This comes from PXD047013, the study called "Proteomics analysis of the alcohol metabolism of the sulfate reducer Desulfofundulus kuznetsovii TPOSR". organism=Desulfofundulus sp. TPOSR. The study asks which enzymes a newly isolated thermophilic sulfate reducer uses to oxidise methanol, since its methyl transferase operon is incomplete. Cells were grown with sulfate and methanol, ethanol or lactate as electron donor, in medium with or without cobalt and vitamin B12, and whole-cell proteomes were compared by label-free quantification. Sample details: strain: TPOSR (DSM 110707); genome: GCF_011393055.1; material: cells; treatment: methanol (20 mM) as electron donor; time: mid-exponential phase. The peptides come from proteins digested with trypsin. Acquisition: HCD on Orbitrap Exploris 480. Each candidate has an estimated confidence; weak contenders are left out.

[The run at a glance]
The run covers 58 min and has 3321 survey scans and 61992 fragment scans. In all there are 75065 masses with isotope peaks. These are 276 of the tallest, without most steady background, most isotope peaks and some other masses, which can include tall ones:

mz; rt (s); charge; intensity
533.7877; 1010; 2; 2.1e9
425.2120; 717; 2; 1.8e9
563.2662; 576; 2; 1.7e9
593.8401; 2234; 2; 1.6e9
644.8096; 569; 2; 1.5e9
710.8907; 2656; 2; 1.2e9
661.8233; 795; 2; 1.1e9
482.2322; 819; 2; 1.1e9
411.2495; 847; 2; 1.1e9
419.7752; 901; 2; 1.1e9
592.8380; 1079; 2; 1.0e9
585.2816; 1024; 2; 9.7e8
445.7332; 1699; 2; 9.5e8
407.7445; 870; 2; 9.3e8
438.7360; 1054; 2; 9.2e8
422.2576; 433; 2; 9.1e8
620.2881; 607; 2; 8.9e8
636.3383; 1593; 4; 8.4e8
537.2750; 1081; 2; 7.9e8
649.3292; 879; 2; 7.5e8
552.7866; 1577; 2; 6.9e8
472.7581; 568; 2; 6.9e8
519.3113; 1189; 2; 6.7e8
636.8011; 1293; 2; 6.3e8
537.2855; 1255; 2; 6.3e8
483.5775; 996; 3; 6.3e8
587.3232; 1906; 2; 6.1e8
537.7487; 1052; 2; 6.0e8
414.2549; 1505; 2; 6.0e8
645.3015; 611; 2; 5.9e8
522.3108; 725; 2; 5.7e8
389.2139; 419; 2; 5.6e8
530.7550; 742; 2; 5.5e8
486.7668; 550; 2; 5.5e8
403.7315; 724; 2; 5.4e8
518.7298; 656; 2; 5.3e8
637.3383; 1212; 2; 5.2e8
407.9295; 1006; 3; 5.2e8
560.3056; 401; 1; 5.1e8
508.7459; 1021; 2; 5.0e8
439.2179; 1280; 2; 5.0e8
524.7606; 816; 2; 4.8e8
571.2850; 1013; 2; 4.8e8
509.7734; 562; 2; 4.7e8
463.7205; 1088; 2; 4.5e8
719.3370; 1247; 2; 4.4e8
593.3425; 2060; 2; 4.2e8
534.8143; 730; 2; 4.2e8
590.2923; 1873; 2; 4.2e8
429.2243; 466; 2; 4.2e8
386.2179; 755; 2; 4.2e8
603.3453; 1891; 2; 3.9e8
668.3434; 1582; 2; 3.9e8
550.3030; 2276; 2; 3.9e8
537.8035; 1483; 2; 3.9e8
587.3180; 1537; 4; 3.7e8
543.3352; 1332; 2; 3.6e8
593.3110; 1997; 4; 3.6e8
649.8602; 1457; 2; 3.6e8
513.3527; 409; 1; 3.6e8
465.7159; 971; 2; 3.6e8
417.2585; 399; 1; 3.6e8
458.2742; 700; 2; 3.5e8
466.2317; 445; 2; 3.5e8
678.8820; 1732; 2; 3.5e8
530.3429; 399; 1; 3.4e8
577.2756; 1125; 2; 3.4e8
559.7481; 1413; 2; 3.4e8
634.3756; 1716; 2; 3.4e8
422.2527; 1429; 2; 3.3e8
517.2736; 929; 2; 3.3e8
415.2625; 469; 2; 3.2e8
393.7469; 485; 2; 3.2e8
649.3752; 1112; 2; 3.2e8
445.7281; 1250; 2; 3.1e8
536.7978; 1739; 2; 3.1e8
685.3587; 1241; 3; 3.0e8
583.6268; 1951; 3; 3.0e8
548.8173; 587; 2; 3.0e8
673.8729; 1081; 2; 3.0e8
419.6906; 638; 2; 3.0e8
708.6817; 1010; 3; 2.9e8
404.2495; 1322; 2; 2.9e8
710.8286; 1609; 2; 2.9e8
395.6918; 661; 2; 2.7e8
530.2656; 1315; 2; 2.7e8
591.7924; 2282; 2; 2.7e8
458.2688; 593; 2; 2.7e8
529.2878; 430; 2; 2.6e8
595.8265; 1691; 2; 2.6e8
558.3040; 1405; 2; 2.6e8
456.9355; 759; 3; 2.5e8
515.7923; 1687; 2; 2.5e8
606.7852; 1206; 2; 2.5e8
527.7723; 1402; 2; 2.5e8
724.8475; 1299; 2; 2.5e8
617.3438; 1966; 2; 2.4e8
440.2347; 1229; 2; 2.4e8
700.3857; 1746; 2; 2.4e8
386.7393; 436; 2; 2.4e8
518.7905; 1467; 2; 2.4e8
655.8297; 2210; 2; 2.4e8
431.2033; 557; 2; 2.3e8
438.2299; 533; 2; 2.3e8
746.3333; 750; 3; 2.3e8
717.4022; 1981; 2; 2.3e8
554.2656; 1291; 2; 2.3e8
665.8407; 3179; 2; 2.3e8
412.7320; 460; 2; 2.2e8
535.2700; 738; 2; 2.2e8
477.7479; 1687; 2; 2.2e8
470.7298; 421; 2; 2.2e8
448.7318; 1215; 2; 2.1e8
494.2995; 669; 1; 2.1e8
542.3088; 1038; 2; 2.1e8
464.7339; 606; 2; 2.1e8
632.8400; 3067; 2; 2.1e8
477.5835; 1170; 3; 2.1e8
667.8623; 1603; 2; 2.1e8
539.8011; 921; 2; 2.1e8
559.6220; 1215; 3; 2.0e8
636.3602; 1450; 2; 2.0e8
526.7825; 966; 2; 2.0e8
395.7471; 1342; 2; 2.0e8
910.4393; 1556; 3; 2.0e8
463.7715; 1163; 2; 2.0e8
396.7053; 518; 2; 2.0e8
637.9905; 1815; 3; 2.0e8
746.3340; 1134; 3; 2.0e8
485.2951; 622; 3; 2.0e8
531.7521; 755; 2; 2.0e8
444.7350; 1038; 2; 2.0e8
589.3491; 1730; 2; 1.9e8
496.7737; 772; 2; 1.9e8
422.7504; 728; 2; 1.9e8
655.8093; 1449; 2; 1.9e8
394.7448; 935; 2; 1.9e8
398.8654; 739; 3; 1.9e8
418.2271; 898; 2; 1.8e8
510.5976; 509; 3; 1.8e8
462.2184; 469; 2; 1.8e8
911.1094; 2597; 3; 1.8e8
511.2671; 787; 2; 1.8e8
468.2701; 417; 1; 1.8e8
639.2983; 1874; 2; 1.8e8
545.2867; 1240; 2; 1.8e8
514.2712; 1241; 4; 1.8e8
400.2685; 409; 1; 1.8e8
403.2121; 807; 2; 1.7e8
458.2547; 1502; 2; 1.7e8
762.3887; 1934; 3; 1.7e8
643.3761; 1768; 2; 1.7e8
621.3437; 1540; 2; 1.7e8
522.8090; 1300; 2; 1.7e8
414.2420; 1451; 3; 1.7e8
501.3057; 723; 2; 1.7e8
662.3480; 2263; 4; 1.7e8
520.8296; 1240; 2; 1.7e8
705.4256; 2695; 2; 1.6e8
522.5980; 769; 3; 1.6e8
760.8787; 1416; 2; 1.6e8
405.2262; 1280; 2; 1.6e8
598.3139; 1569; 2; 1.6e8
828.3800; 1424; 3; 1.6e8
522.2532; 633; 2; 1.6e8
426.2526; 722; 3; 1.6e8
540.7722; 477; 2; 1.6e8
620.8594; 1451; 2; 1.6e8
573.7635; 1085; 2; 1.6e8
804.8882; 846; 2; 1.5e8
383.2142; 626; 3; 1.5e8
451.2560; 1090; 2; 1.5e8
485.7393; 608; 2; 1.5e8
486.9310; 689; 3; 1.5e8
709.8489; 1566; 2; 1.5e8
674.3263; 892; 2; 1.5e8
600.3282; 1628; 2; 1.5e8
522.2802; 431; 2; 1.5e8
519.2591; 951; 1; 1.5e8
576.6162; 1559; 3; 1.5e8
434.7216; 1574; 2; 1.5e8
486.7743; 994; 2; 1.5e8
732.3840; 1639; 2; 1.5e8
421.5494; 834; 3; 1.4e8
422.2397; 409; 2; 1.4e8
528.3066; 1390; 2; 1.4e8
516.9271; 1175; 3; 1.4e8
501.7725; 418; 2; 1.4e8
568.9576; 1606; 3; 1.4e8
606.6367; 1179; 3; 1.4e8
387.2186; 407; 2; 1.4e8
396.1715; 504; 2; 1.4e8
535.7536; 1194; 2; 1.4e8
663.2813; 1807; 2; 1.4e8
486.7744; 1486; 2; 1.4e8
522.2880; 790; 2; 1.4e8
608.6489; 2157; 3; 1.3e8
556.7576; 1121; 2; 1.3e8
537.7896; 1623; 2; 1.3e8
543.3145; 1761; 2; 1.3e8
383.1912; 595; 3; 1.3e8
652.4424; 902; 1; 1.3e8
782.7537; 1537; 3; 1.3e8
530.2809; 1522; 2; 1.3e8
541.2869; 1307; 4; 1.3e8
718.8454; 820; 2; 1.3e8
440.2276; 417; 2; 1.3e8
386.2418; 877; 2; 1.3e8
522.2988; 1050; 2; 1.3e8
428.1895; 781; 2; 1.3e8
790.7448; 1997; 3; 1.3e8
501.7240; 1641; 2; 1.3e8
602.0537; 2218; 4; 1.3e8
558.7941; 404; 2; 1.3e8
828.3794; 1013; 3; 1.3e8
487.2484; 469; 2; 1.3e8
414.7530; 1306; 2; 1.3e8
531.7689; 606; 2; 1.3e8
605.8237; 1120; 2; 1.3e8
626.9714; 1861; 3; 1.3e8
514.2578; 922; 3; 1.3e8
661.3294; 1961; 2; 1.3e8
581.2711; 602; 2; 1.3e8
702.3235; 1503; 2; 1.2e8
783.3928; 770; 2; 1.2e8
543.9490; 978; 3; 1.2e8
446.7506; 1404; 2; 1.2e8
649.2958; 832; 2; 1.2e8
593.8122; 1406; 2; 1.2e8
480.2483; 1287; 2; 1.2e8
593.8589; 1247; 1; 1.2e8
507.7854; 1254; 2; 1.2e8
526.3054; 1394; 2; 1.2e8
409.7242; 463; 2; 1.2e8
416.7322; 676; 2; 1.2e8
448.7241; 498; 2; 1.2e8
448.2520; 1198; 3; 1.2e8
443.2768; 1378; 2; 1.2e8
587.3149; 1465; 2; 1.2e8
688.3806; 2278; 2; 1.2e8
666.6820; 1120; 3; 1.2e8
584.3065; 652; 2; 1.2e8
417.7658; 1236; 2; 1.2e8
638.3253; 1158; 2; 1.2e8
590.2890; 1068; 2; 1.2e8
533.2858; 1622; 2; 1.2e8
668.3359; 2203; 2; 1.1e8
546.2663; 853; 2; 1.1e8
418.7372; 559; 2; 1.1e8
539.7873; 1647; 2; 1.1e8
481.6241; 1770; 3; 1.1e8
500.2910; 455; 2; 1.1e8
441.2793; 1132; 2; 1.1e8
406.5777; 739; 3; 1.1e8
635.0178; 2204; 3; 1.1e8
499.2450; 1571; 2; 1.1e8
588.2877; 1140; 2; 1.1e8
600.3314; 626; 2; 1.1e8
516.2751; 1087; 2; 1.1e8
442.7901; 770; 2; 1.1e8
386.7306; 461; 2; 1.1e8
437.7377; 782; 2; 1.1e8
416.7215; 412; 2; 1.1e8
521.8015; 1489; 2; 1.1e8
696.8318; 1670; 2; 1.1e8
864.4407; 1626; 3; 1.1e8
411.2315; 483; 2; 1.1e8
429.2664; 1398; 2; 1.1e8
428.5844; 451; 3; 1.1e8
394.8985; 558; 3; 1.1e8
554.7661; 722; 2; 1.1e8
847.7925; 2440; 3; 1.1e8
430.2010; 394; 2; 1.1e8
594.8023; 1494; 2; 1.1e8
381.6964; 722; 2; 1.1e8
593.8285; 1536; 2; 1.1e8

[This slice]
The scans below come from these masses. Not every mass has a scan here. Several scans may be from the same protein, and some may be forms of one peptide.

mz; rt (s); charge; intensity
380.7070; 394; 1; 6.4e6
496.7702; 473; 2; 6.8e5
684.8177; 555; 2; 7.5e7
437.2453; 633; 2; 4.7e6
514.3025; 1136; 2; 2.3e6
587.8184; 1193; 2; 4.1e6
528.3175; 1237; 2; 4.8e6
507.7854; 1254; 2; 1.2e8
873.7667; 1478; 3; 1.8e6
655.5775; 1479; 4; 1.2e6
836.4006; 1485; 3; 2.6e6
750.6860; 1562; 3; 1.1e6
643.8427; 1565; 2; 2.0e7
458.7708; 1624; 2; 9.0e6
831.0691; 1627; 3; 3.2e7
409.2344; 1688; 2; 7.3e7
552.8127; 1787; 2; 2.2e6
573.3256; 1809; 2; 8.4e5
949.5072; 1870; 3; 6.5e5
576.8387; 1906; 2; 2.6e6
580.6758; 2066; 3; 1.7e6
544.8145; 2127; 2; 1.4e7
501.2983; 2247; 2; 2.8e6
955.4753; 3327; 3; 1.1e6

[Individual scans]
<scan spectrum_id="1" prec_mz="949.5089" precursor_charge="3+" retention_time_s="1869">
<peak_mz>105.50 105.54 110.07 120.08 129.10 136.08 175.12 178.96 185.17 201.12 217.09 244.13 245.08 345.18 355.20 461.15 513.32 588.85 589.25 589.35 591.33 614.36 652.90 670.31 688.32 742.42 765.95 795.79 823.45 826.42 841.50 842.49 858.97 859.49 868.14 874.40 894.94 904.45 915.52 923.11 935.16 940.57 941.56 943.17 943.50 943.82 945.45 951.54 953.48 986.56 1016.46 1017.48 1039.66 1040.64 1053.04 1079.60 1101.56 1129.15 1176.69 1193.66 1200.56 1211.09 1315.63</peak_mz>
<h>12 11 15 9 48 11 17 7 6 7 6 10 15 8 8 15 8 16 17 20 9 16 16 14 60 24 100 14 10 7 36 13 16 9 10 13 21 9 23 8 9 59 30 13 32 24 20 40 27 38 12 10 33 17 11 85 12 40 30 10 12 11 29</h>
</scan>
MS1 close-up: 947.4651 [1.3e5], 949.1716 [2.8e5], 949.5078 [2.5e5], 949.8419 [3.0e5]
Peptide matches:
1. DETDKVWAALADPEKHVVVQTAPAVR via the M+1 peak (confidence 0.99)
From: NAD(P)-dependent iron-only hydrogenase catalytic subunit (SAMN02745219_01250, A0A1M6EME0, Desulfofundulus thermosubterraneus)
Ion assignments:
Imm-H	110.07
y1	175.12
int(DK)	244.13
b2	245.08
int(TDK)	345.18
int(PEK)	355.20
b4	461.15
y5	513.32
y11++	588.85
b5	589.25
y11++ M+1	589.35
int(PEKHV)	591.33
y6	614.36
y12++	652.90
b6-H2O	670.31
b6	688.32
y7	742.42
y14++	765.95
y15++	823.45
b15-H2O++	826.42
y8	841.50
y16++	858.97
b7	874.40
b16-H2O++	894.94
y17++	915.52
y9	940.57
parent-H2O+++	943.17
parent-NH3+++	943.50
b8	945.45
b17++	953.48
y19++	986.56
b9	1016.46
y20++	1079.60
y21++	1129.15
y11	1176.69
b12	1315.63

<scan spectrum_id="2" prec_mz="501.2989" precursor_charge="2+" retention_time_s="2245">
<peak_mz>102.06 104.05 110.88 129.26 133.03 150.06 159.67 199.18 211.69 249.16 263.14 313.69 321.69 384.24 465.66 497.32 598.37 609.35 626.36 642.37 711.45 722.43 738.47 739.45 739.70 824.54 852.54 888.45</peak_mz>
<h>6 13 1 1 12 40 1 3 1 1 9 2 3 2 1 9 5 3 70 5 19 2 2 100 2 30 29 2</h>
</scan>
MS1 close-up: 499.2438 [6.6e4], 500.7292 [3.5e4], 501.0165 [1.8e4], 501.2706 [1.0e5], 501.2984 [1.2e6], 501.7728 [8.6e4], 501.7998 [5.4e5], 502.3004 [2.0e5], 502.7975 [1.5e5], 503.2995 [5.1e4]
Peptide matches:
1. RLNLELLM (confidence 0.99)
From: NAD(P)-dependent iron-only hydrogenase catalytic subunit (SAMN02745219_01250, A0A1M6EME0, Desulfofundulus thermosubterraneus)
Ion assignments:
Imm-E	102.06
Imm-M	104.05
y1	150.06
b4++	249.16
y2	263.14
b5++	313.69
b3	384.24
b4	497.32
a5	598.37
b5	626.36
a6	711.45
b6-NH3	722.43
b6	739.45
a7	824.54
b7	852.54

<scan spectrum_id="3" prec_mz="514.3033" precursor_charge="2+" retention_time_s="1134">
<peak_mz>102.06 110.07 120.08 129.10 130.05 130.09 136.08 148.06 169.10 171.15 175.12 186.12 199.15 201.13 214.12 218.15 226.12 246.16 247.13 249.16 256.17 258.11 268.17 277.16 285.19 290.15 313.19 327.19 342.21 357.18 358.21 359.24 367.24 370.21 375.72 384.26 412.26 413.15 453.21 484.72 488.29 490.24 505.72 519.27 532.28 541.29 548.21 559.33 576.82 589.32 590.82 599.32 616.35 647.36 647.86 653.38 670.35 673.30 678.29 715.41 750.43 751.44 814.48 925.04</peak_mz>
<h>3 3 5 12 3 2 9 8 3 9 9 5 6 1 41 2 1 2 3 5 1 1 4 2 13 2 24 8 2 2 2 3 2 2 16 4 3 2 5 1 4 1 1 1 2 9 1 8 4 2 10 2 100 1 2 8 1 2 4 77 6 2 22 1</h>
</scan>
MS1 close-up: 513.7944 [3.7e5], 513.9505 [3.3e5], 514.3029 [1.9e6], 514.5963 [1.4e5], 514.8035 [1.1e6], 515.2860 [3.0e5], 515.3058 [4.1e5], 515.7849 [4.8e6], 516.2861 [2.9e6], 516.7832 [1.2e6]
Peptide matches:
1. GGVVVGAEIAR (confidence 0.99)
From: Predicted phosphoribosyltransferase (SAMN02745219_00803, A0A1M6D3D6, Desulfofundulus thermosubterraneus)
Ion assignments:
Imm-E	102.06
int(VV-CO)	171.15
y1	175.12
a3	186.12
int(VV)	199.15
b3	214.12
y2	246.16
int(GVV)	256.17
int(GAE)	258.11
a4	285.19
b4	313.19
y3-NH3	342.21
int(VGAE)	357.18
y7++	358.21
y3	359.24
a5	384.26
b5	412.26
y4	488.29
y5	559.33
y6	616.35
y7	715.41
y8	814.48

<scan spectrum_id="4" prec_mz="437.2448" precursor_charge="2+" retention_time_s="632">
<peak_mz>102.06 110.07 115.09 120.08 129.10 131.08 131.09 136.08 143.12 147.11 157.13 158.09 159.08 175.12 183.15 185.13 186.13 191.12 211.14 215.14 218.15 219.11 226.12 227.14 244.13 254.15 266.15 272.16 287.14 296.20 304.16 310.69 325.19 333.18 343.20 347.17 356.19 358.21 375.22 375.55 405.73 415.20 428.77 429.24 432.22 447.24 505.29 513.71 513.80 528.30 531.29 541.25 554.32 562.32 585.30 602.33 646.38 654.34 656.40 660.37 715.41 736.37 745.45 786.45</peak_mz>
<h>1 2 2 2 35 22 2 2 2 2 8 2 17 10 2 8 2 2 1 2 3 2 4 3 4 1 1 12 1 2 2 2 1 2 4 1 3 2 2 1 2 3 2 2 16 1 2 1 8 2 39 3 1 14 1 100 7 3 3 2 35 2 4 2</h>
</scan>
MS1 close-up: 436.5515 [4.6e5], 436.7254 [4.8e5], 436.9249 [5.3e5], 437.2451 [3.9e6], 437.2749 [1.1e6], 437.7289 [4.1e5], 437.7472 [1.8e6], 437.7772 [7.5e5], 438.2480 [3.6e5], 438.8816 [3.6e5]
Peptide matches:
1. SAIAVQER (confidence 0.99)
From: NAD(P)-dependent iron-only hydrogenase catalytic subunit (SAMN02745219_01250, A0A1M6EME0, Desulfofundulus thermosubterraneus)
Ion assignments:
Imm-E	102.06
a2	131.08
int(AI-CO)	157.13
y1-NH3	158.09
b2	159.08
y1	175.12
int(AI)	185.13
b3-H2O	254.15
y4++	266.15
b3	272.16
y2-NH3	287.14
y2	304.16
b4-H2O	325.19
b4	343.20
y6++	358.21
y3-NH3	415.20
y3	432.22
y4	531.29
y5-NH3	585.30
y5	602.33
y6	715.41
y7	786.45

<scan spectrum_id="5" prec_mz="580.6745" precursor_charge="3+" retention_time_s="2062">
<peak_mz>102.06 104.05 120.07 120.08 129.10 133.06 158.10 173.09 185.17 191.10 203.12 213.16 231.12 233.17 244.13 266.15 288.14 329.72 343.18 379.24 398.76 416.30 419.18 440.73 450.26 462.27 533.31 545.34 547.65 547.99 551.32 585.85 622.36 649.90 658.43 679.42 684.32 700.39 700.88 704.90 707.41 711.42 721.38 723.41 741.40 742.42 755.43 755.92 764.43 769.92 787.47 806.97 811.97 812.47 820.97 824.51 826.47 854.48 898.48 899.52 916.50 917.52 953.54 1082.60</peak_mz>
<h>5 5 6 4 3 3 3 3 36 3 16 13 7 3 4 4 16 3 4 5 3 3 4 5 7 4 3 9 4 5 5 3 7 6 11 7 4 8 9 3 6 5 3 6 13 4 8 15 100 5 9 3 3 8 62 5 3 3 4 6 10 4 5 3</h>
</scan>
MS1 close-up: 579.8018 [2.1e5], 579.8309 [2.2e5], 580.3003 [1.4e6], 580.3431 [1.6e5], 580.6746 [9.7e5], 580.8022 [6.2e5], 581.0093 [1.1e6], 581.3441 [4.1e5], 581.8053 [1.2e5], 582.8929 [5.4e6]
Peptide matches:
1. VLNDRLLEELERLK (confidence 0.99)
From: Global transcriptional regulator CodY (codY, A0A1M6EYE4, Desulfofundulus thermosubterraneus)
Ion assignments:
Imm-E	102.06
y1-H2O	129.10
a2	185.17
b2	213.16
y5++	329.72
y3	416.30
y4	545.34
y13+++	547.65
y13+++ M+1	547.99
y10++	649.90
y5	658.43
y11++	707.41
b6	711.42
y12-H2O++	755.43
y12-NH3++	755.92
y12++	764.43
y6	787.47
y13-H2O++	811.97
y13-NH3++	812.47
y13++	820.97
b7	824.51
b8	953.54
b9	1082.60

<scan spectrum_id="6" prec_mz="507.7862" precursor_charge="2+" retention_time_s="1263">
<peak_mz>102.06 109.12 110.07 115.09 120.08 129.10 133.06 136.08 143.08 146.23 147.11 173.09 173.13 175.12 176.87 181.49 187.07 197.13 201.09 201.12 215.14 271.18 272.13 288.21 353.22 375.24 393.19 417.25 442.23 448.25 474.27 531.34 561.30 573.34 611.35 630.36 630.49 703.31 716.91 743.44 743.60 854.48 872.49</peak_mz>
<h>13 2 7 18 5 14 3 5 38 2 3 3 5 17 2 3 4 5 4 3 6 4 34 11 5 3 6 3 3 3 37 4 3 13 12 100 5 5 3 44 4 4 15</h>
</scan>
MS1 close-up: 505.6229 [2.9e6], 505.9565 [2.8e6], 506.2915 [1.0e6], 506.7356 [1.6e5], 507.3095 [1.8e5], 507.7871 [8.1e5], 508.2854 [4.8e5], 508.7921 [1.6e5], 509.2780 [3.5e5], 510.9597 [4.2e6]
Peptide matches:
1. AAELGVGEIR (confidence 0.99)
From: NAD(P)-dependent iron-only hydrogenase catalytic subunit (SAMN02745219_01250, A0A1M6EME0, Desulfofundulus thermosubterraneus)
Ion assignments:
Imm-E	102.06
a2	115.09
b2	143.08
int(AE-CO)	173.09
y1	175.12
int(GE)	187.07
int(AE)	201.09
y2-NH3	271.18
b3	272.13
y2	288.21
y3	417.25
b5	442.23
y4	474.27
y5	573.34
y6	630.36
y7	743.44
y8-H2O	854.48
y8	872.49

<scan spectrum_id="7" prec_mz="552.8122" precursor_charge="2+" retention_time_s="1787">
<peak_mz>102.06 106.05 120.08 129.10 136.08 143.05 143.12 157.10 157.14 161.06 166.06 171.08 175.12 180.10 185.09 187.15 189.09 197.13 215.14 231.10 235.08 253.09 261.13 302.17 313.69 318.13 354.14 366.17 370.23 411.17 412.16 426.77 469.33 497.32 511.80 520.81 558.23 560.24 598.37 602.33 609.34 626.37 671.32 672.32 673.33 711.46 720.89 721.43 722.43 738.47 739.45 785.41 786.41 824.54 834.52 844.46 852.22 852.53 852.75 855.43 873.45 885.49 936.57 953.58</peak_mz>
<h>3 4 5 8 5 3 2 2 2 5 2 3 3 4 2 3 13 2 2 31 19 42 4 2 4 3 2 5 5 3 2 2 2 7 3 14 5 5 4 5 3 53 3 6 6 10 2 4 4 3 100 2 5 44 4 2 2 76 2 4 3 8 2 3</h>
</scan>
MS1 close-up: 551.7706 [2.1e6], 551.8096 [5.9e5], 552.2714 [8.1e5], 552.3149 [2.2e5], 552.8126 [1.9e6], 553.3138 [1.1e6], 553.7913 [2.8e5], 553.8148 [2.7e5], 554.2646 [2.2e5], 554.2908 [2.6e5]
Against scan 2, the neutral mass is about 103.03 Da heavier. Shared peaks include that scan's b4, b5, b5++, b6 and b7. Shifted by that mass: that scan's y1 to 253.09 (y2 here), y2 to 366.17 (y3 here).
Peptide matches:
1. RLNLELLM(ox)S (confidence 0.99)
From: NAD(P)-dependent iron-only hydrogenase catalytic subunit (SAMN02745219_01250, A0A1M6EME0, Desulfofundulus thermosubterraneus)
Ion assignments:
Imm-E	102.06
y1	106.05
y2-CH4SO	189.09
y2-H2O	235.08
y2	253.09
int(LM(ox))	261.13
y3-CH4SO	302.17
b5++	313.69
y3	366.17
b6++	370.23
b7++	426.77
b4	497.32
parent-CH4SO++	520.81
a5	598.37
b5-NH3	609.34
b5	626.37
a6	711.46
b6-H2O	721.43
b6-NH3	722.43
b6	739.45
a7	824.54
b7-H2O	834.52
b7	852.53

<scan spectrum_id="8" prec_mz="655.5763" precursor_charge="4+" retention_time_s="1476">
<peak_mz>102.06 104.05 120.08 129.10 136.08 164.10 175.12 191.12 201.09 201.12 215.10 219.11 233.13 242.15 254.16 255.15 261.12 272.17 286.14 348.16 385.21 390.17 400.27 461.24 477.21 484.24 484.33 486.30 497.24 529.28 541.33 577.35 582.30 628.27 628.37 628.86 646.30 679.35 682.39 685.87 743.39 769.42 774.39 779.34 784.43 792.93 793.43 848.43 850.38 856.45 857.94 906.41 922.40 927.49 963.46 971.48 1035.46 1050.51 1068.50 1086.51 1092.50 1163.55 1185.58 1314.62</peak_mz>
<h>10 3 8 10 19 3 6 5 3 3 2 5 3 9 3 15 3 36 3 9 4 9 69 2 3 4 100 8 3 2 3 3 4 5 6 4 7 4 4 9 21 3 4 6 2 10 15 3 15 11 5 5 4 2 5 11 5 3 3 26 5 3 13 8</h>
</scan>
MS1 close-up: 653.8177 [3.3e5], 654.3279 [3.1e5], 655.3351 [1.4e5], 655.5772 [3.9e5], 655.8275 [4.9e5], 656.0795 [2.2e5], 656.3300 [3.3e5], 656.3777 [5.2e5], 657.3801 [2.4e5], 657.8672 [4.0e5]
Peptide matches:
1. LQGEMSPYEVDDSSPSIIRDPRK (confidence 0.90)
From: NAD(P)-dependent iron-only hydrogenase catalytic subunit (SAMN02745219_01250, A0A1M6EME0, Desulfofundulus thermosubterraneus)
Ion assignments:
Imm-E	102.06
Imm-M	104.05
y1-H2O	129.10
Imm-Y	136.08
b2	242.15
int(SPSI)	385.21
int(PYE)	390.17
y3	400.27
y9++	541.33
b6-H2O	628.27
y11++	628.37
b6	646.30
int(PSIIRD)	682.39
y12++	685.87
y13++	743.39
y20+++	774.39
y14++	792.93
y14++ M+1	793.43
y15-H2O++	848.43
b8	906.41
b9	1035.46
Apparently also in the isolation window: FAEIANEMTER, charge 2, m/z 655.81; its peaks: y1 175.12, b2 219.11, b3 348.16, b4 461.24, y6 779.34, y7 850.38, y8 963.46, y9 1092.50, y10 1163.55

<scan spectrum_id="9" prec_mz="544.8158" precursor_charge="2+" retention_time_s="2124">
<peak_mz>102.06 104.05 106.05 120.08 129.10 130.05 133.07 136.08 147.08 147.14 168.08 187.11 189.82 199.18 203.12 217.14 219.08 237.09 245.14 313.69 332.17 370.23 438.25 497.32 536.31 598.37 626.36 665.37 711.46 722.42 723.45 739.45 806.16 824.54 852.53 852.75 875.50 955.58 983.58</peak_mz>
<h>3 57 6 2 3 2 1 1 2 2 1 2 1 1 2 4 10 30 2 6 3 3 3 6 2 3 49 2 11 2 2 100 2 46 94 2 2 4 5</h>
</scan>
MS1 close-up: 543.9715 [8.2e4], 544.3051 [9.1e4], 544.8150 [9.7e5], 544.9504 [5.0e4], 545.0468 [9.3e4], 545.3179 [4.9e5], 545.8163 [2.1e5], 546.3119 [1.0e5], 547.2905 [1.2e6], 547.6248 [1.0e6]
Compared with scan 7, this peptide measures about 15.99 Da lighter. Recurring here: scan 7's b4, b5, b5++, b6, b6++, b7 and y1. Moved by the same mass: that scan's y2 to 237.09.
Peptide matches:
1. RLNLELLMS (confidence 0.99)
From: NAD(P)-dependent iron-only hydrogenase catalytic subunit (SAMN02745219_01250, A0A1M6EME0, Desulfofundulus thermosubterraneus)
Ion assignments:
Imm-E	102.06
Imm-M	104.05
y1	106.05
y2-H2O	219.08
y2	237.09
b5++	313.69
y3-H2O	332.17
b6++	370.23
b4	497.32
a5	598.37
b5	626.36
a6	711.46
b6-NH3	722.42
b6	739.45
a7	824.54
b7	852.53
a8	955.58
b8	983.58

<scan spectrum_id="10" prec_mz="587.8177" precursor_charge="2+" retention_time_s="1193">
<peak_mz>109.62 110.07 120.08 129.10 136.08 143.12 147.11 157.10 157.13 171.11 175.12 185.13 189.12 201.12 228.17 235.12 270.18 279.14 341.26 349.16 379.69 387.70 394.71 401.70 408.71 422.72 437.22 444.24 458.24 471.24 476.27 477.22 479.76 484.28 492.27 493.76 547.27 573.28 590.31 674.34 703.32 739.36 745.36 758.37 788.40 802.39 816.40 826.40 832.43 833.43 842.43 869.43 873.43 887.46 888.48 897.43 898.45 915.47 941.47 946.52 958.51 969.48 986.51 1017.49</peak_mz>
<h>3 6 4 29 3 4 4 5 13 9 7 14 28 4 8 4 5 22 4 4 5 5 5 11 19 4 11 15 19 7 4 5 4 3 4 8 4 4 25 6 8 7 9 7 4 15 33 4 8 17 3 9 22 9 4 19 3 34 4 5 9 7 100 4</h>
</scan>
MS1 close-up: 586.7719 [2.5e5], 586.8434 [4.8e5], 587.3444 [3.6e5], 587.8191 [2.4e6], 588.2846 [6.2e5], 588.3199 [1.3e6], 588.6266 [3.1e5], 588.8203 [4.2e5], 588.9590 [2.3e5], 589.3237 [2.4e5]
Peptide matches:
1. IGAPHNPEVAIG (confidence 0.99)
From: Predicted phosphoribosyltransferase (SAMN02745219_00803, A0A1M6D3D6, Desulfofundulus thermosubterraneus)
Ion assignments:
Imm-H	110.07
a2	143.12
int(AI-CO)	157.13
b2	171.11
int(AI)	185.13
y2	189.12
int(PH)	235.12
int(PHN)	349.16
b8++	408.71
b9++	458.24
b5	476.27
b10++	493.76
b6-NH3	573.28
b6	590.31
a8	788.40
b8	816.40
b9-NH3	898.45
b9	915.47
a10	958.51
b10-NH3	969.48
b10	986.51

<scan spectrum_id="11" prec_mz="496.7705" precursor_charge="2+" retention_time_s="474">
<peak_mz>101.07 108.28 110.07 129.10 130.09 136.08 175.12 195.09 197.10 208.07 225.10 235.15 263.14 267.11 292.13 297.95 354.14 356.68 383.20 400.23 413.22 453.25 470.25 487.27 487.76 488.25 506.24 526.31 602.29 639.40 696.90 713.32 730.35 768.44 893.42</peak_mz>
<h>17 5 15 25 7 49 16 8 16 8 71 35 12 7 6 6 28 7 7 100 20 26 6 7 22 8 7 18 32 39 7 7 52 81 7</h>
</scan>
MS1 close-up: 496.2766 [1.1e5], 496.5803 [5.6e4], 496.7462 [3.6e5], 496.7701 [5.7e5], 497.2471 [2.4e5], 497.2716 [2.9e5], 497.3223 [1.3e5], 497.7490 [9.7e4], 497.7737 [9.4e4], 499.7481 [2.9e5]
Peptide matches:
1. SHELLHTR (confidence 0.99)
From: a variant or close relative of NAD(P)-dependent iron-only hydrogenase catalytic subunit (SAMN02745219_01250, A0A1M6EME0, Desulfofundulus thermosubterraneus)
Ion assignments:
Imm-H	110.07
y1	175.12
a2	197.10
b2	225.10
int(HE)	267.11
b3	354.14
y3	413.22
y7++	453.25
parent-H2O++	487.76
parent-NH3++	488.25
y4	526.31
y5	639.40
y6	768.44

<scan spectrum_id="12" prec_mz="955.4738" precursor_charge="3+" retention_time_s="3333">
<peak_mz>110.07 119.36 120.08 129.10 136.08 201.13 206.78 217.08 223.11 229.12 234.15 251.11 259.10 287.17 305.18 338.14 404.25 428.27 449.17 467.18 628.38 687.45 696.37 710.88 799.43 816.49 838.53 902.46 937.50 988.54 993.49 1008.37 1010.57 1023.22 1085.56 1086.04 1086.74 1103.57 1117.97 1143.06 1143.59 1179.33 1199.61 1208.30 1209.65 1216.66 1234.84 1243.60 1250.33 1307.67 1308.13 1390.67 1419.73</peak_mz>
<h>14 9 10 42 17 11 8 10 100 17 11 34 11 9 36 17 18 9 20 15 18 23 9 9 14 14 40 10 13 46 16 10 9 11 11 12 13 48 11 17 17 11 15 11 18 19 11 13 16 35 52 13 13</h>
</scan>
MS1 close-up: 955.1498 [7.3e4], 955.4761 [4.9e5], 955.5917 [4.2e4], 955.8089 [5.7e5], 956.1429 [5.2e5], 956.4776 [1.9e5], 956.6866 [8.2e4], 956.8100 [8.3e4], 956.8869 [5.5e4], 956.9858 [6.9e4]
Peptide matches:
1. SYSELDAVQHIFEELDGDEGLLVASK (confidence 0.99)
From: Global transcriptional regulator CodY (codY, A0A1M6EYE4, Desulfofundulus thermosubterraneus)
Ion assignments:
Imm-H	110.07
Imm-F	120.08
y1-H2O	129.10
Imm-Y	136.08
int(LD-CO)	201.13
int(SE)	217.08
a2	223.11
int(LD)	229.12
y2	234.15
b2	251.11
int(EE)	259.10
y3-H2O	287.17
y3	305.18
b3	338.14
y4	404.25
b4-H2O	449.17
b4	467.18
y7	687.45
y8	816.49
y10	988.54
y20++	1085.56
y11	1103.57
y21++	1143.06
y22++	1199.61
y12	1216.66
b11	1243.60
y24++	1307.67
b12	1390.67

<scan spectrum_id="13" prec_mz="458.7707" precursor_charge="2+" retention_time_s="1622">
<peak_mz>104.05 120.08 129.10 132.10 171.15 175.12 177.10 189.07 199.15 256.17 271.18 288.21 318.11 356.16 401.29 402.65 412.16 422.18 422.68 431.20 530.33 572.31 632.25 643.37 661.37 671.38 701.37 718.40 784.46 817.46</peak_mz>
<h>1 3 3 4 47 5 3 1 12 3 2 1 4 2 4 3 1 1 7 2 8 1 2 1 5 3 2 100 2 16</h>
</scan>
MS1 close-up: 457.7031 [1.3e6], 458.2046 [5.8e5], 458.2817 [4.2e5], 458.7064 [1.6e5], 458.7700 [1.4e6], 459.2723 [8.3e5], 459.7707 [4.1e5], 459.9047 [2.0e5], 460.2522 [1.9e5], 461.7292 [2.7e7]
Peptide matches:
1. VVGMEILR (confidence 0.99)
From: Global transcriptional regulator CodY (codY, A0A1M6EYE4, Desulfofundulus thermosubterraneus)
Ion assignments:
Imm-M	104.05
a2	171.15
y1	175.12
int(GM)	189.07
b2	199.15
b3	256.17
y2-NH3	271.18
y2	288.21
int(GME)	318.11
y3	401.29
int(GMEI)	431.20
y4	530.33
y5	661.37
y6-NH3	701.37
y6	718.40
y7	817.46

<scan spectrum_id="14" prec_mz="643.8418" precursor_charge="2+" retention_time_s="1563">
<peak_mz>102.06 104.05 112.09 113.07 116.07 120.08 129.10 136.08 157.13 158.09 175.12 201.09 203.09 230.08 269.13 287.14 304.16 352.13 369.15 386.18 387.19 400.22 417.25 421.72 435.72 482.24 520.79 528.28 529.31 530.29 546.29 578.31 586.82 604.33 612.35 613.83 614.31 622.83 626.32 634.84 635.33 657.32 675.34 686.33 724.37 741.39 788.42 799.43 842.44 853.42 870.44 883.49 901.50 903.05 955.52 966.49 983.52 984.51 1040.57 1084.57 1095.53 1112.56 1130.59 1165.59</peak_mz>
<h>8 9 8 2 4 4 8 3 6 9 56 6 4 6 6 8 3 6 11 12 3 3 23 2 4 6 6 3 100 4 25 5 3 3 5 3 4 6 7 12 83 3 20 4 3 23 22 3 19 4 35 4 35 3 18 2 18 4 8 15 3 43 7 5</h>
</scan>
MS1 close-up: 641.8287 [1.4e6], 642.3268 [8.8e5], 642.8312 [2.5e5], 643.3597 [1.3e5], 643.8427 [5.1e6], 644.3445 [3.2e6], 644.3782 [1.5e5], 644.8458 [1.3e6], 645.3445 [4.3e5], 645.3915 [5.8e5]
Peptide matches:
1. NDRLLEELER (confidence 0.99)
From: Global transcriptional regulator CodY (codY, A0A1M6EYE4, Desulfofundulus thermosubterraneus)
Ion assignments:
Imm-E	102.06
Imm-R-NH3	112.09
y1-NH3	158.09
y1	175.12
b2	230.08
y2-NH3	287.14
y2	304.16
b3-NH3	369.15
b3	386.18
y3-NH3	400.22
y3	417.25
b7++	435.72
b4-NH3	482.24
y8-NH3++	520.79
y4-H2O	528.28
y8++	529.31
y4	546.29
y9-NH3++	578.31
y9++	586.82
b5	612.35
parent-H2O++	634.84
parent-NH3++	635.33
y5-H2O	657.32
y5	675.34
b6-NH3	724.37
b6	741.39
y6	788.42
a7	842.44
b7-NH3	853.42
b7	870.44
y7-H2O	883.49
y7	901.50
b8-NH3	966.49
b8	983.52
y8-NH3	1040.57
a9	1084.57
b9-NH3	1095.53
b9	1112.56

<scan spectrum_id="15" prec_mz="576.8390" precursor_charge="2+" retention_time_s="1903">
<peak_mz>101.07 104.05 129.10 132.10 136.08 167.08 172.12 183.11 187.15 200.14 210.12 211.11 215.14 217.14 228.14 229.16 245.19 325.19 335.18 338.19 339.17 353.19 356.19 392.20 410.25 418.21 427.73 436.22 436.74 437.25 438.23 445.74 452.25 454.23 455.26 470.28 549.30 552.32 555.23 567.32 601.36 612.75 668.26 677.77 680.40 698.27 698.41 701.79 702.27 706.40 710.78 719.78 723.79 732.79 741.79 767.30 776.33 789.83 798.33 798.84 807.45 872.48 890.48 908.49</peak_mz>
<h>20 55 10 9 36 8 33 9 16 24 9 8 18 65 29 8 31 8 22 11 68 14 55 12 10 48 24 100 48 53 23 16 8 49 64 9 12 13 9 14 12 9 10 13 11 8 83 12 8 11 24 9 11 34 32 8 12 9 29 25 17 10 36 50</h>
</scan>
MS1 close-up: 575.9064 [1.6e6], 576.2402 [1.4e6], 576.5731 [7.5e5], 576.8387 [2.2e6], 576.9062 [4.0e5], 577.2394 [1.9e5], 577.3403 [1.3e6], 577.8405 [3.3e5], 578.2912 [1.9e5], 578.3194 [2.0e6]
Peptide matches:
1. QVQVPPGTTIL (confidence 0.99)
From: NAD(P)-dependent iron-only hydrogenase catalytic subunit (SAMN02745219_01250, A0A1M6EME0, Desulfofundulus thermosubterraneus)
Ion assignments:
a1	101.07
y1	132.10
int(TI-CO)	187.15
a2	200.14
b2-H2O	210.12
b2-NH3	211.11
int(TI)	215.14
b2	228.14
y2	245.19
int(QVP)	325.19
b3-H2O	338.19
b3-NH3	339.17
int(PPGT)	353.19
b3	356.19
b4-H2O	437.25
b4-NH3	438.23
int(PPGTT)	454.23
b4	455.26
b5	552.32
int(PPGTTI)	567.32
y6	601.36
y7-H2O	680.40
y7	698.41
b7	706.40
b8	807.45
b9-H2O	890.48
b9	908.49

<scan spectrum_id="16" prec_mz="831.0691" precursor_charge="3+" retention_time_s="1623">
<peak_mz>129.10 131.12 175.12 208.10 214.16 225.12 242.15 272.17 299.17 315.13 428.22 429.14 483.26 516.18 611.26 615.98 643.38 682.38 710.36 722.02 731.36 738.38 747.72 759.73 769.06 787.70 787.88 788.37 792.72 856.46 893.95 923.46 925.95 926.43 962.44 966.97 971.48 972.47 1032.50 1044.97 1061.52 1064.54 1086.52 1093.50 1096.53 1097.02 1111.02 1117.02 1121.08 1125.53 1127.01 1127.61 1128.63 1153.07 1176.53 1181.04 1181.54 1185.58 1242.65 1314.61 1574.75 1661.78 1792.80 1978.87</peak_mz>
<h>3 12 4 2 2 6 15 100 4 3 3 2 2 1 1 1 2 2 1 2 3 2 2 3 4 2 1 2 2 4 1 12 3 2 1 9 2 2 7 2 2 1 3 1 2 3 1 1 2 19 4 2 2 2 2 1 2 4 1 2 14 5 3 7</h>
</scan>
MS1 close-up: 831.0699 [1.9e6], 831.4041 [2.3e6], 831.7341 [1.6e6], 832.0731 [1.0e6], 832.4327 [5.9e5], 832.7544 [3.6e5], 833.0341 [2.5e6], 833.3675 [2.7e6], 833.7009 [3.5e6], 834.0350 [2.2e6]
Peptide matches:
1. LQGEMSPYEVDDSSPSIIRDPR (confidence 0.90)
From: NAD(P)-dependent iron-only hydrogenase catalytic subunit (SAMN02745219_01250, A0A1M6EME0, Desulfofundulus thermosubterraneus)
Ion assignments:
y1	175.12
a2	214.16
b2-NH3	225.12
b2	242.15
y2	272.17
b3	299.17
int(QGE)	315.13
b4	428.22
y16++	923.46
y17++	966.97
y18++	1032.50
y19++	1097.02
y20-NH3++	1117.02
y20++	1125.53
y21-NH3++	1181.04
y21-NH3++ M+1	1181.54
y11	1242.65

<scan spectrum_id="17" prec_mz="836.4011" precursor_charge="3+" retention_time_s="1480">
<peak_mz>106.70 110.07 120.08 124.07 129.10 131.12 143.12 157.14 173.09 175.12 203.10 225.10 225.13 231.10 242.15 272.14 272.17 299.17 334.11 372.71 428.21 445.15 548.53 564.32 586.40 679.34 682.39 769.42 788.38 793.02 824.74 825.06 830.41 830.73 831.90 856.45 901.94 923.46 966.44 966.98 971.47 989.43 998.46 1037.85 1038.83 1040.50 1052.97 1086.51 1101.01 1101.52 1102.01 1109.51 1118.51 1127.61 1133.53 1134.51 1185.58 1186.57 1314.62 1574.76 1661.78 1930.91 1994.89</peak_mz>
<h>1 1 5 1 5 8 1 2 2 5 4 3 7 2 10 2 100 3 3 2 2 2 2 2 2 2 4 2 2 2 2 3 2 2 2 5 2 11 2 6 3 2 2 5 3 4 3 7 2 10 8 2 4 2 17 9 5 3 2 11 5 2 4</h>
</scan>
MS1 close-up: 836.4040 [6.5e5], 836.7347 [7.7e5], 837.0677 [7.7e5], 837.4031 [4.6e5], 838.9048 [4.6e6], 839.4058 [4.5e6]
Against scan 16, this peptide measures about 16.00 Da heavier. Recurring here: that scan's b2, b3, b4, y1, y2, y16++ and y17++. Moved by the same mass, divided by the ion's charge: scan 16's y18++ to 1040.50, y20++ to 1133.53.
Peptide matches:
1. LQGEM(ox)SPYEVDDSSPSIIRDPR (confidence 0.90)
From: NAD(P)-dependent iron-only hydrogenase catalytic subunit (SAMN02745219_01250, A0A1M6EME0, Desulfofundulus thermosubterraneus)
Ion assignments:
y1	175.12
b2-NH3	225.13
b2	242.15
y2	272.17
b3	299.17
int(GEM(ox))	334.11
b4	428.21
y10++	564.32
y12++	679.34
int(PSIIRD)	682.39
parent-H2O+++	830.41
parent-NH3+++	830.73
y16++	923.46
y17++	966.98
y18++	1040.50
b10-CH4SO	1086.51
y20-CH4SO++	1101.52
b20-H2O++	1109.51
b20++	1118.51
y10	1127.61
y20++	1133.53

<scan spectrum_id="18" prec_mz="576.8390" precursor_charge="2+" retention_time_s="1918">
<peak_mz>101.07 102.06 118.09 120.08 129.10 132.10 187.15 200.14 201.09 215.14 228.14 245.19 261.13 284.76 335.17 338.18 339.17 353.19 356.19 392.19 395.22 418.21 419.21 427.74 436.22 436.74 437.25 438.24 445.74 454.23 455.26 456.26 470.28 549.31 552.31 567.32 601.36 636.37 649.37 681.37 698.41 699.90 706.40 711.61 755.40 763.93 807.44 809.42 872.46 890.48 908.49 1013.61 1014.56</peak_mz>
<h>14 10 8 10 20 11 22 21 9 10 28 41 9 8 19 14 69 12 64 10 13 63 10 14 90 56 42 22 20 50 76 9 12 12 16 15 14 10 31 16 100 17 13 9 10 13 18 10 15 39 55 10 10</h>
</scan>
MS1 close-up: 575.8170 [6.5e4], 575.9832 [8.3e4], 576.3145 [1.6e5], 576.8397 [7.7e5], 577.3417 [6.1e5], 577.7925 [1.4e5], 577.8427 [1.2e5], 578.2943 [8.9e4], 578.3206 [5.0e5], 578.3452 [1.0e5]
Same precursor as scan 15 and at about the same time. Shared peaks include scan 15's b5, b7, b8, b9, y1, y2, y6 and y7.
Peptide matches:
1. QVQVPPGTTIL (confidence 0.99)
From: NAD(P)-dependent iron-only hydrogenase catalytic subunit (SAMN02745219_01250, A0A1M6EME0, Desulfofundulus thermosubterraneus)
Ion assignments:
a1	101.07
y1	132.10
int(TI-CO)	187.15
a2	200.14
int(TI)	215.14
b2	228.14
y2	245.19
b3-H2O	338.18
b3-NH3	339.17
b3	356.19
b4-H2O	437.25
b4-NH3	438.24
int(PPGTT)	454.23
b4	455.26
b5	552.31
int(PPGTTI)	567.32
y6	601.36
b6	649.37
y7	698.41
b7	706.40
b8	807.44
b9-H2O	890.48
b9	908.49

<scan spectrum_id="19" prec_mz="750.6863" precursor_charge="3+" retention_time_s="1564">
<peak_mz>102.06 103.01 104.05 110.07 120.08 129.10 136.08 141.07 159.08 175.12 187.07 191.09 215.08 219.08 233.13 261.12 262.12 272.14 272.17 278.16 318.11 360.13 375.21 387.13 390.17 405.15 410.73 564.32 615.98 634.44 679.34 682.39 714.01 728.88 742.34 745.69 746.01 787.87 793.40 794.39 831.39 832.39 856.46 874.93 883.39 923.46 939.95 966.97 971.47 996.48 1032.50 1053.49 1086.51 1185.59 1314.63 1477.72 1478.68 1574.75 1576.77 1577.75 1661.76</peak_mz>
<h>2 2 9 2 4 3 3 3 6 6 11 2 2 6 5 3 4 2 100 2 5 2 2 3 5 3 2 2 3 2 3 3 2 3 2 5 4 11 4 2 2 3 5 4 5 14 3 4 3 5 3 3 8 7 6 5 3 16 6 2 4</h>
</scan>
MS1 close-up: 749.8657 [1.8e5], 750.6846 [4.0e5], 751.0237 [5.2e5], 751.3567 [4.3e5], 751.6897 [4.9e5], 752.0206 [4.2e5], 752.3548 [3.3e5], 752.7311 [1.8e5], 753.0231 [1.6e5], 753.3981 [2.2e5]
Relative to scan 16, the neutral mass is about 241.15 Da lighter. Shared peaks include that scan's y1, y2, y16++, y17++ and y18++. Shifted by that mass: that scan's b4 to 187.07 (b2 here).
Peptide matches:
1. GEMSPYEVDDSSPSIIRDPR (confidence 0.99)
From: NAD(P)-dependent iron-only hydrogenase catalytic subunit (SAMN02745219_01250, A0A1M6EME0, Desulfofundulus thermosubterraneus)
Ion assignments:
Imm-E	102.06
Imm-M	104.05
Imm-Y	136.08
a2	159.08
y1	175.12
b2	187.07
int(MS-CO)	191.09
int(MS)	219.08
int(PY-CO)	233.13
int(PY)	261.12
int(RD)	272.14
y2	272.17
b3	318.11
b4-H2O	387.13
int(PYE)	390.17
b4	405.15
y10++	564.32
y12++	679.34
int(PSIIRD)	682.39
y13++	728.88
y14++	793.40
y15++	874.93
y16++	923.46
y17++	966.97
y18++	1032.50

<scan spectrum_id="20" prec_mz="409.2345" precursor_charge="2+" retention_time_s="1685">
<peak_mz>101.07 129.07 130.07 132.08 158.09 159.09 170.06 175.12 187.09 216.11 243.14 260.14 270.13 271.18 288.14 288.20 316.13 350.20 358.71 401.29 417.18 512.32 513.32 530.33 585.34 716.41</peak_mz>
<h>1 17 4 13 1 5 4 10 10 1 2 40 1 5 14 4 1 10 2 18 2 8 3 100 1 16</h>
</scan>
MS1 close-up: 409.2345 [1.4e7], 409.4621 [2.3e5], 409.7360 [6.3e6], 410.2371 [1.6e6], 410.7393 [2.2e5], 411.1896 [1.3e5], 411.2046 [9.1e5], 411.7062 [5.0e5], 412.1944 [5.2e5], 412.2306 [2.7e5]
Against scan 13, this peptide measures about 99.07 Da lighter. Shared peaks include that scan's y1, y2, y3 and y4.
Peptide matches:
1. VGMEILR (confidence 0.90)
From: Global transcriptional regulator CodY (codY, A0A1M6EYE4, Desulfofundulus thermosubterraneus)
Ion assignments:
y1-NH3	158.09
y1	175.12
a3	260.14
b3-H2O	270.13
y2-NH3	271.18
b3	288.14
y2	288.20
y3	401.29
b4	417.18
y4-H2O	512.32
y4	530.33

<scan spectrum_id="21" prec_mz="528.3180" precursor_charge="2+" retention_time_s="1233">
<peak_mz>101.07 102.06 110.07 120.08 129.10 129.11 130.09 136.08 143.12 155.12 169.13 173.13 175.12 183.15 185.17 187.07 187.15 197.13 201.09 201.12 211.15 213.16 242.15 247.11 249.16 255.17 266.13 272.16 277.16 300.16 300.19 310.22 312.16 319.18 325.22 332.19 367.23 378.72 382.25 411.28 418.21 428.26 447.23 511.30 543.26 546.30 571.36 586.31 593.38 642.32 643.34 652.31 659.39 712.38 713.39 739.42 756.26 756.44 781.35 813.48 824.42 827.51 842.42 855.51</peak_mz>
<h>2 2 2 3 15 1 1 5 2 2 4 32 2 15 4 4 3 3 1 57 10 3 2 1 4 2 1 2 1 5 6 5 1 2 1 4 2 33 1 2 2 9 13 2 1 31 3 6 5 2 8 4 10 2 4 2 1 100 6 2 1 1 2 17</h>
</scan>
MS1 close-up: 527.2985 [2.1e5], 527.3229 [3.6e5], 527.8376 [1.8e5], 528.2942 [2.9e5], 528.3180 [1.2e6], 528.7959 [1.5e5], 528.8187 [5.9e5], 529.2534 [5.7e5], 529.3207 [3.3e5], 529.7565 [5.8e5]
Peptide matches:
1. TVVPIVGAGSR (confidence 0.99)
From: Global transcriptional regulator CodY (codY, A0A1M6EYE4, Desulfofundulus thermosubterraneus)
Ion assignments:
Imm-R	129.11
int(VP-CO)	169.13
a2	173.13
y1	175.12
int(PI-CO)	183.15
int(IV-CO)	185.17
int(VP)	197.13
b2	201.12
int(PI)	211.15
int(IV)	213.16
b3	300.19
int(VPI)	310.22
y3	319.18
y8++	378.72
y9++	428.26
y5	447.23
y6	546.30
y7	659.39
y8-NH3	739.42
y8	756.44
y9	855.51

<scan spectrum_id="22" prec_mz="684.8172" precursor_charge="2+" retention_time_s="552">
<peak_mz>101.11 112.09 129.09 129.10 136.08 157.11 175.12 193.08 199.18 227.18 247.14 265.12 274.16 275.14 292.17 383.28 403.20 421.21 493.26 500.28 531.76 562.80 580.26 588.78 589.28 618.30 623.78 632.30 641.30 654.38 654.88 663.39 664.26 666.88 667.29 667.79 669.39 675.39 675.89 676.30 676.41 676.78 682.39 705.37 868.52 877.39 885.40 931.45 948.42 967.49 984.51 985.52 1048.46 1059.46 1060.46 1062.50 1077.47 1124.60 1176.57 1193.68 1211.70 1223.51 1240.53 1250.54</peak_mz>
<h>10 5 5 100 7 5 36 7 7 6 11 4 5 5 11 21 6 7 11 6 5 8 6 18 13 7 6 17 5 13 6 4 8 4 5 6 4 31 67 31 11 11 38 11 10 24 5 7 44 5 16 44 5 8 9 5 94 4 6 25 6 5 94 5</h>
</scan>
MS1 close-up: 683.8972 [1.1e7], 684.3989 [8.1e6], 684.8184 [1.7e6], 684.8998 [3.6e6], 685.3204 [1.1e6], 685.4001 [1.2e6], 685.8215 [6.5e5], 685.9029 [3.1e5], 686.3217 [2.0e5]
Peptide matches:
1. KYEAQRPEM(ox)NS (confidence 0.99)
From: a variant or close relative of NAD(P)-dependent iron-only hydrogenase catalytic subunit (SAMN02745219_01250, A0A1M6EME0, Desulfofundulus thermosubterraneus)
Ion assignments:
a1	101.11
Imm-R-NH3	112.09
Imm-Y	136.08
b2-H2O	274.16
b2-NH3	275.14
b2	292.17
b3-H2O	403.20
b3	421.21
b10-NH3++	623.78
b10++	632.30
parent-NH3++	676.30
y7	877.39
y8	948.42
y9-H2O	1059.46
y9-H2O M+1	1060.46
y9	1077.47
y10-NH3	1223.51
y10	1240.53

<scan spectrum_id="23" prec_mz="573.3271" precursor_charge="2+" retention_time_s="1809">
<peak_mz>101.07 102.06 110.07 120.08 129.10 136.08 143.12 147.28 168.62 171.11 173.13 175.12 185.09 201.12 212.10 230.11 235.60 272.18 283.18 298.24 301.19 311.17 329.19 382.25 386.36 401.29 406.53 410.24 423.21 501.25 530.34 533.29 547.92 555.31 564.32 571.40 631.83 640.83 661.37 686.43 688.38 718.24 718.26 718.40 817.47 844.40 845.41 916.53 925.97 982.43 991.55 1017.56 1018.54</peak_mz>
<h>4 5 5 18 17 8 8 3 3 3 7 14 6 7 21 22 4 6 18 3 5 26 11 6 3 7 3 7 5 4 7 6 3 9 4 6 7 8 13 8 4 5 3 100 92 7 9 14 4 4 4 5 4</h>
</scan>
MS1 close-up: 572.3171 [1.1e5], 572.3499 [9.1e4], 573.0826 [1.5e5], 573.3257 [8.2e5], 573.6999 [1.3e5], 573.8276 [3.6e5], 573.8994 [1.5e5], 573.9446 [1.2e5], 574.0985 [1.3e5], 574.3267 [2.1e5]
Relative to scan 13, this peptide measures about 229.11 Da heavier. Shared peaks include scan 13's y1, y3, y4, y5, y6 and y7.
Peptide matches:
1. GATVVGMEILR (confidence 0.99)
From: Global transcriptional regulator CodY (codY, A0A1M6EYE4, Desulfofundulus thermosubterraneus)
Ion assignments:
a2	101.07
Imm-E	102.06
int(TV-CO)	173.13
y1	175.12
int(TV)	201.12
b3-H2O	212.10
b3	230.11
a4	301.19
b4-H2O	311.17
b4	329.19
y3	401.29
b5-H2O	410.24
y4	530.34
parent-H2O++	564.32
y5	661.37
y6	718.40
y7	817.47
y8	916.53

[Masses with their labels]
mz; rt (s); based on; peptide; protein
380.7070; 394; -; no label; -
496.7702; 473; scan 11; SHELLHTR; a variant or close relative of NAD(P)-dependent iron-only hydrogenase catalytic subunit (A0A1M6EME0)
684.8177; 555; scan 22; KYEAQRPEM(ox)NS; a variant or close relative of NAD(P)-dependent iron-only hydrogenase catalytic subunit (A0A1M6EME0)
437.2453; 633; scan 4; SAIAVQER; NAD(P)-dependent iron-only hydrogenase catalytic subunit (A0A1M6EME0)
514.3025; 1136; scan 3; GGVVVGAEIAR; Predicted phosphoribosyltransferase (A0A1M6D3D6)
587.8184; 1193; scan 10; IGAPHNPEVAIG; Predicted phosphoribosyltransferase (A0A1M6D3D6)
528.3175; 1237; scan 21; TVVPIVGAGSR; codY
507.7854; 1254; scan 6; AAELGVGEIR; NAD(P)-dependent iron-only hydrogenase catalytic subunit (A0A1M6EME0)
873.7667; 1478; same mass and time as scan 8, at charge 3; LQGEMSPYEVDDSSPSIIRDPRK; NAD(P)-dependent iron-only hydrogenase catalytic subunit (A0A1M6EME0)
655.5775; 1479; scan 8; LQGEMSPYEVDDSSPSIIRDPRK; NAD(P)-dependent iron-only hydrogenase catalytic subunit (A0A1M6EME0)
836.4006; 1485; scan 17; LQGEM(ox)SPYEVDDSSPSIIRDPR; NAD(P)-dependent iron-only hydrogenase catalytic subunit (A0A1M6EME0)
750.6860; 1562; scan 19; GEMSPYEVDDSSPSIIRDPR; NAD(P)-dependent iron-only hydrogenase catalytic subunit (A0A1M6EME0)
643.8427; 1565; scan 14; NDRLLEELER; codY
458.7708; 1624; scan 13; VVGMEILR; codY
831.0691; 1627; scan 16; LQGEMSPYEVDDSSPSIIRDPR; NAD(P)-dependent iron-only hydrogenase catalytic subunit (A0A1M6EME0)
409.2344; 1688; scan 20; VGMEILR; codY
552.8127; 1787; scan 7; RLNLELLM(ox)S; NAD(P)-dependent iron-only hydrogenase catalytic subunit (A0A1M6EME0)
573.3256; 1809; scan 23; GATVVGMEILR; codY
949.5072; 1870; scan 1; DETDKVWAALADPEKHVVVQTAPAVR via the M+1 peak; NAD(P)-dependent iron-only hydrogenase catalytic subunit (A0A1M6EME0)
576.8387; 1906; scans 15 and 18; QVQVPPGTTIL; NAD(P)-dependent iron-only hydrogenase catalytic subunit (A0A1M6EME0)
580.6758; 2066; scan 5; VLNDRLLEELERLK; codY
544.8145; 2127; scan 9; RLNLELLMS; NAD(P)-dependent iron-only hydrogenase catalytic subunit (A0A1M6EME0)
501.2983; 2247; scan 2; RLNLELLM; NAD(P)-dependent iron-only hydrogenase catalytic subunit (A0A1M6EME0)
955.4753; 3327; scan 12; SYSELDAVQHIFEELDGDEGLLVASK; codY

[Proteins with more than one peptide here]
- Scans 1, 2, 4, 6, 7, 8, 9, 11, 15, 16, 17, 18, 19 and 22: 11 peptides of NAD(P)-dependent iron-only hydrogenase catalytic subunit (SAMN02745219_01250, A0A1M6EME0, Desulfofundulus thermosubterraneus) or of its close relatives.
- Scans 3 and 10: 2 peptides of Predicted phosphoribosyltransferase (SAMN02745219_00803, A0A1M6D3D6, Desulfofundulus thermosubterraneus). These scans cover residues 33-43 and 57-68 of its 215 residues.
- Scans 5, 12, 13, 14, 20, 21 and 23: 7 peptides of Global transcriptional regulator CodY (codY, A0A1M6EYE4, Desulfofundulus thermosubterraneus). These scans cover residues 114-124, 148-158, 182-207 and 246-259 of its 261 residues.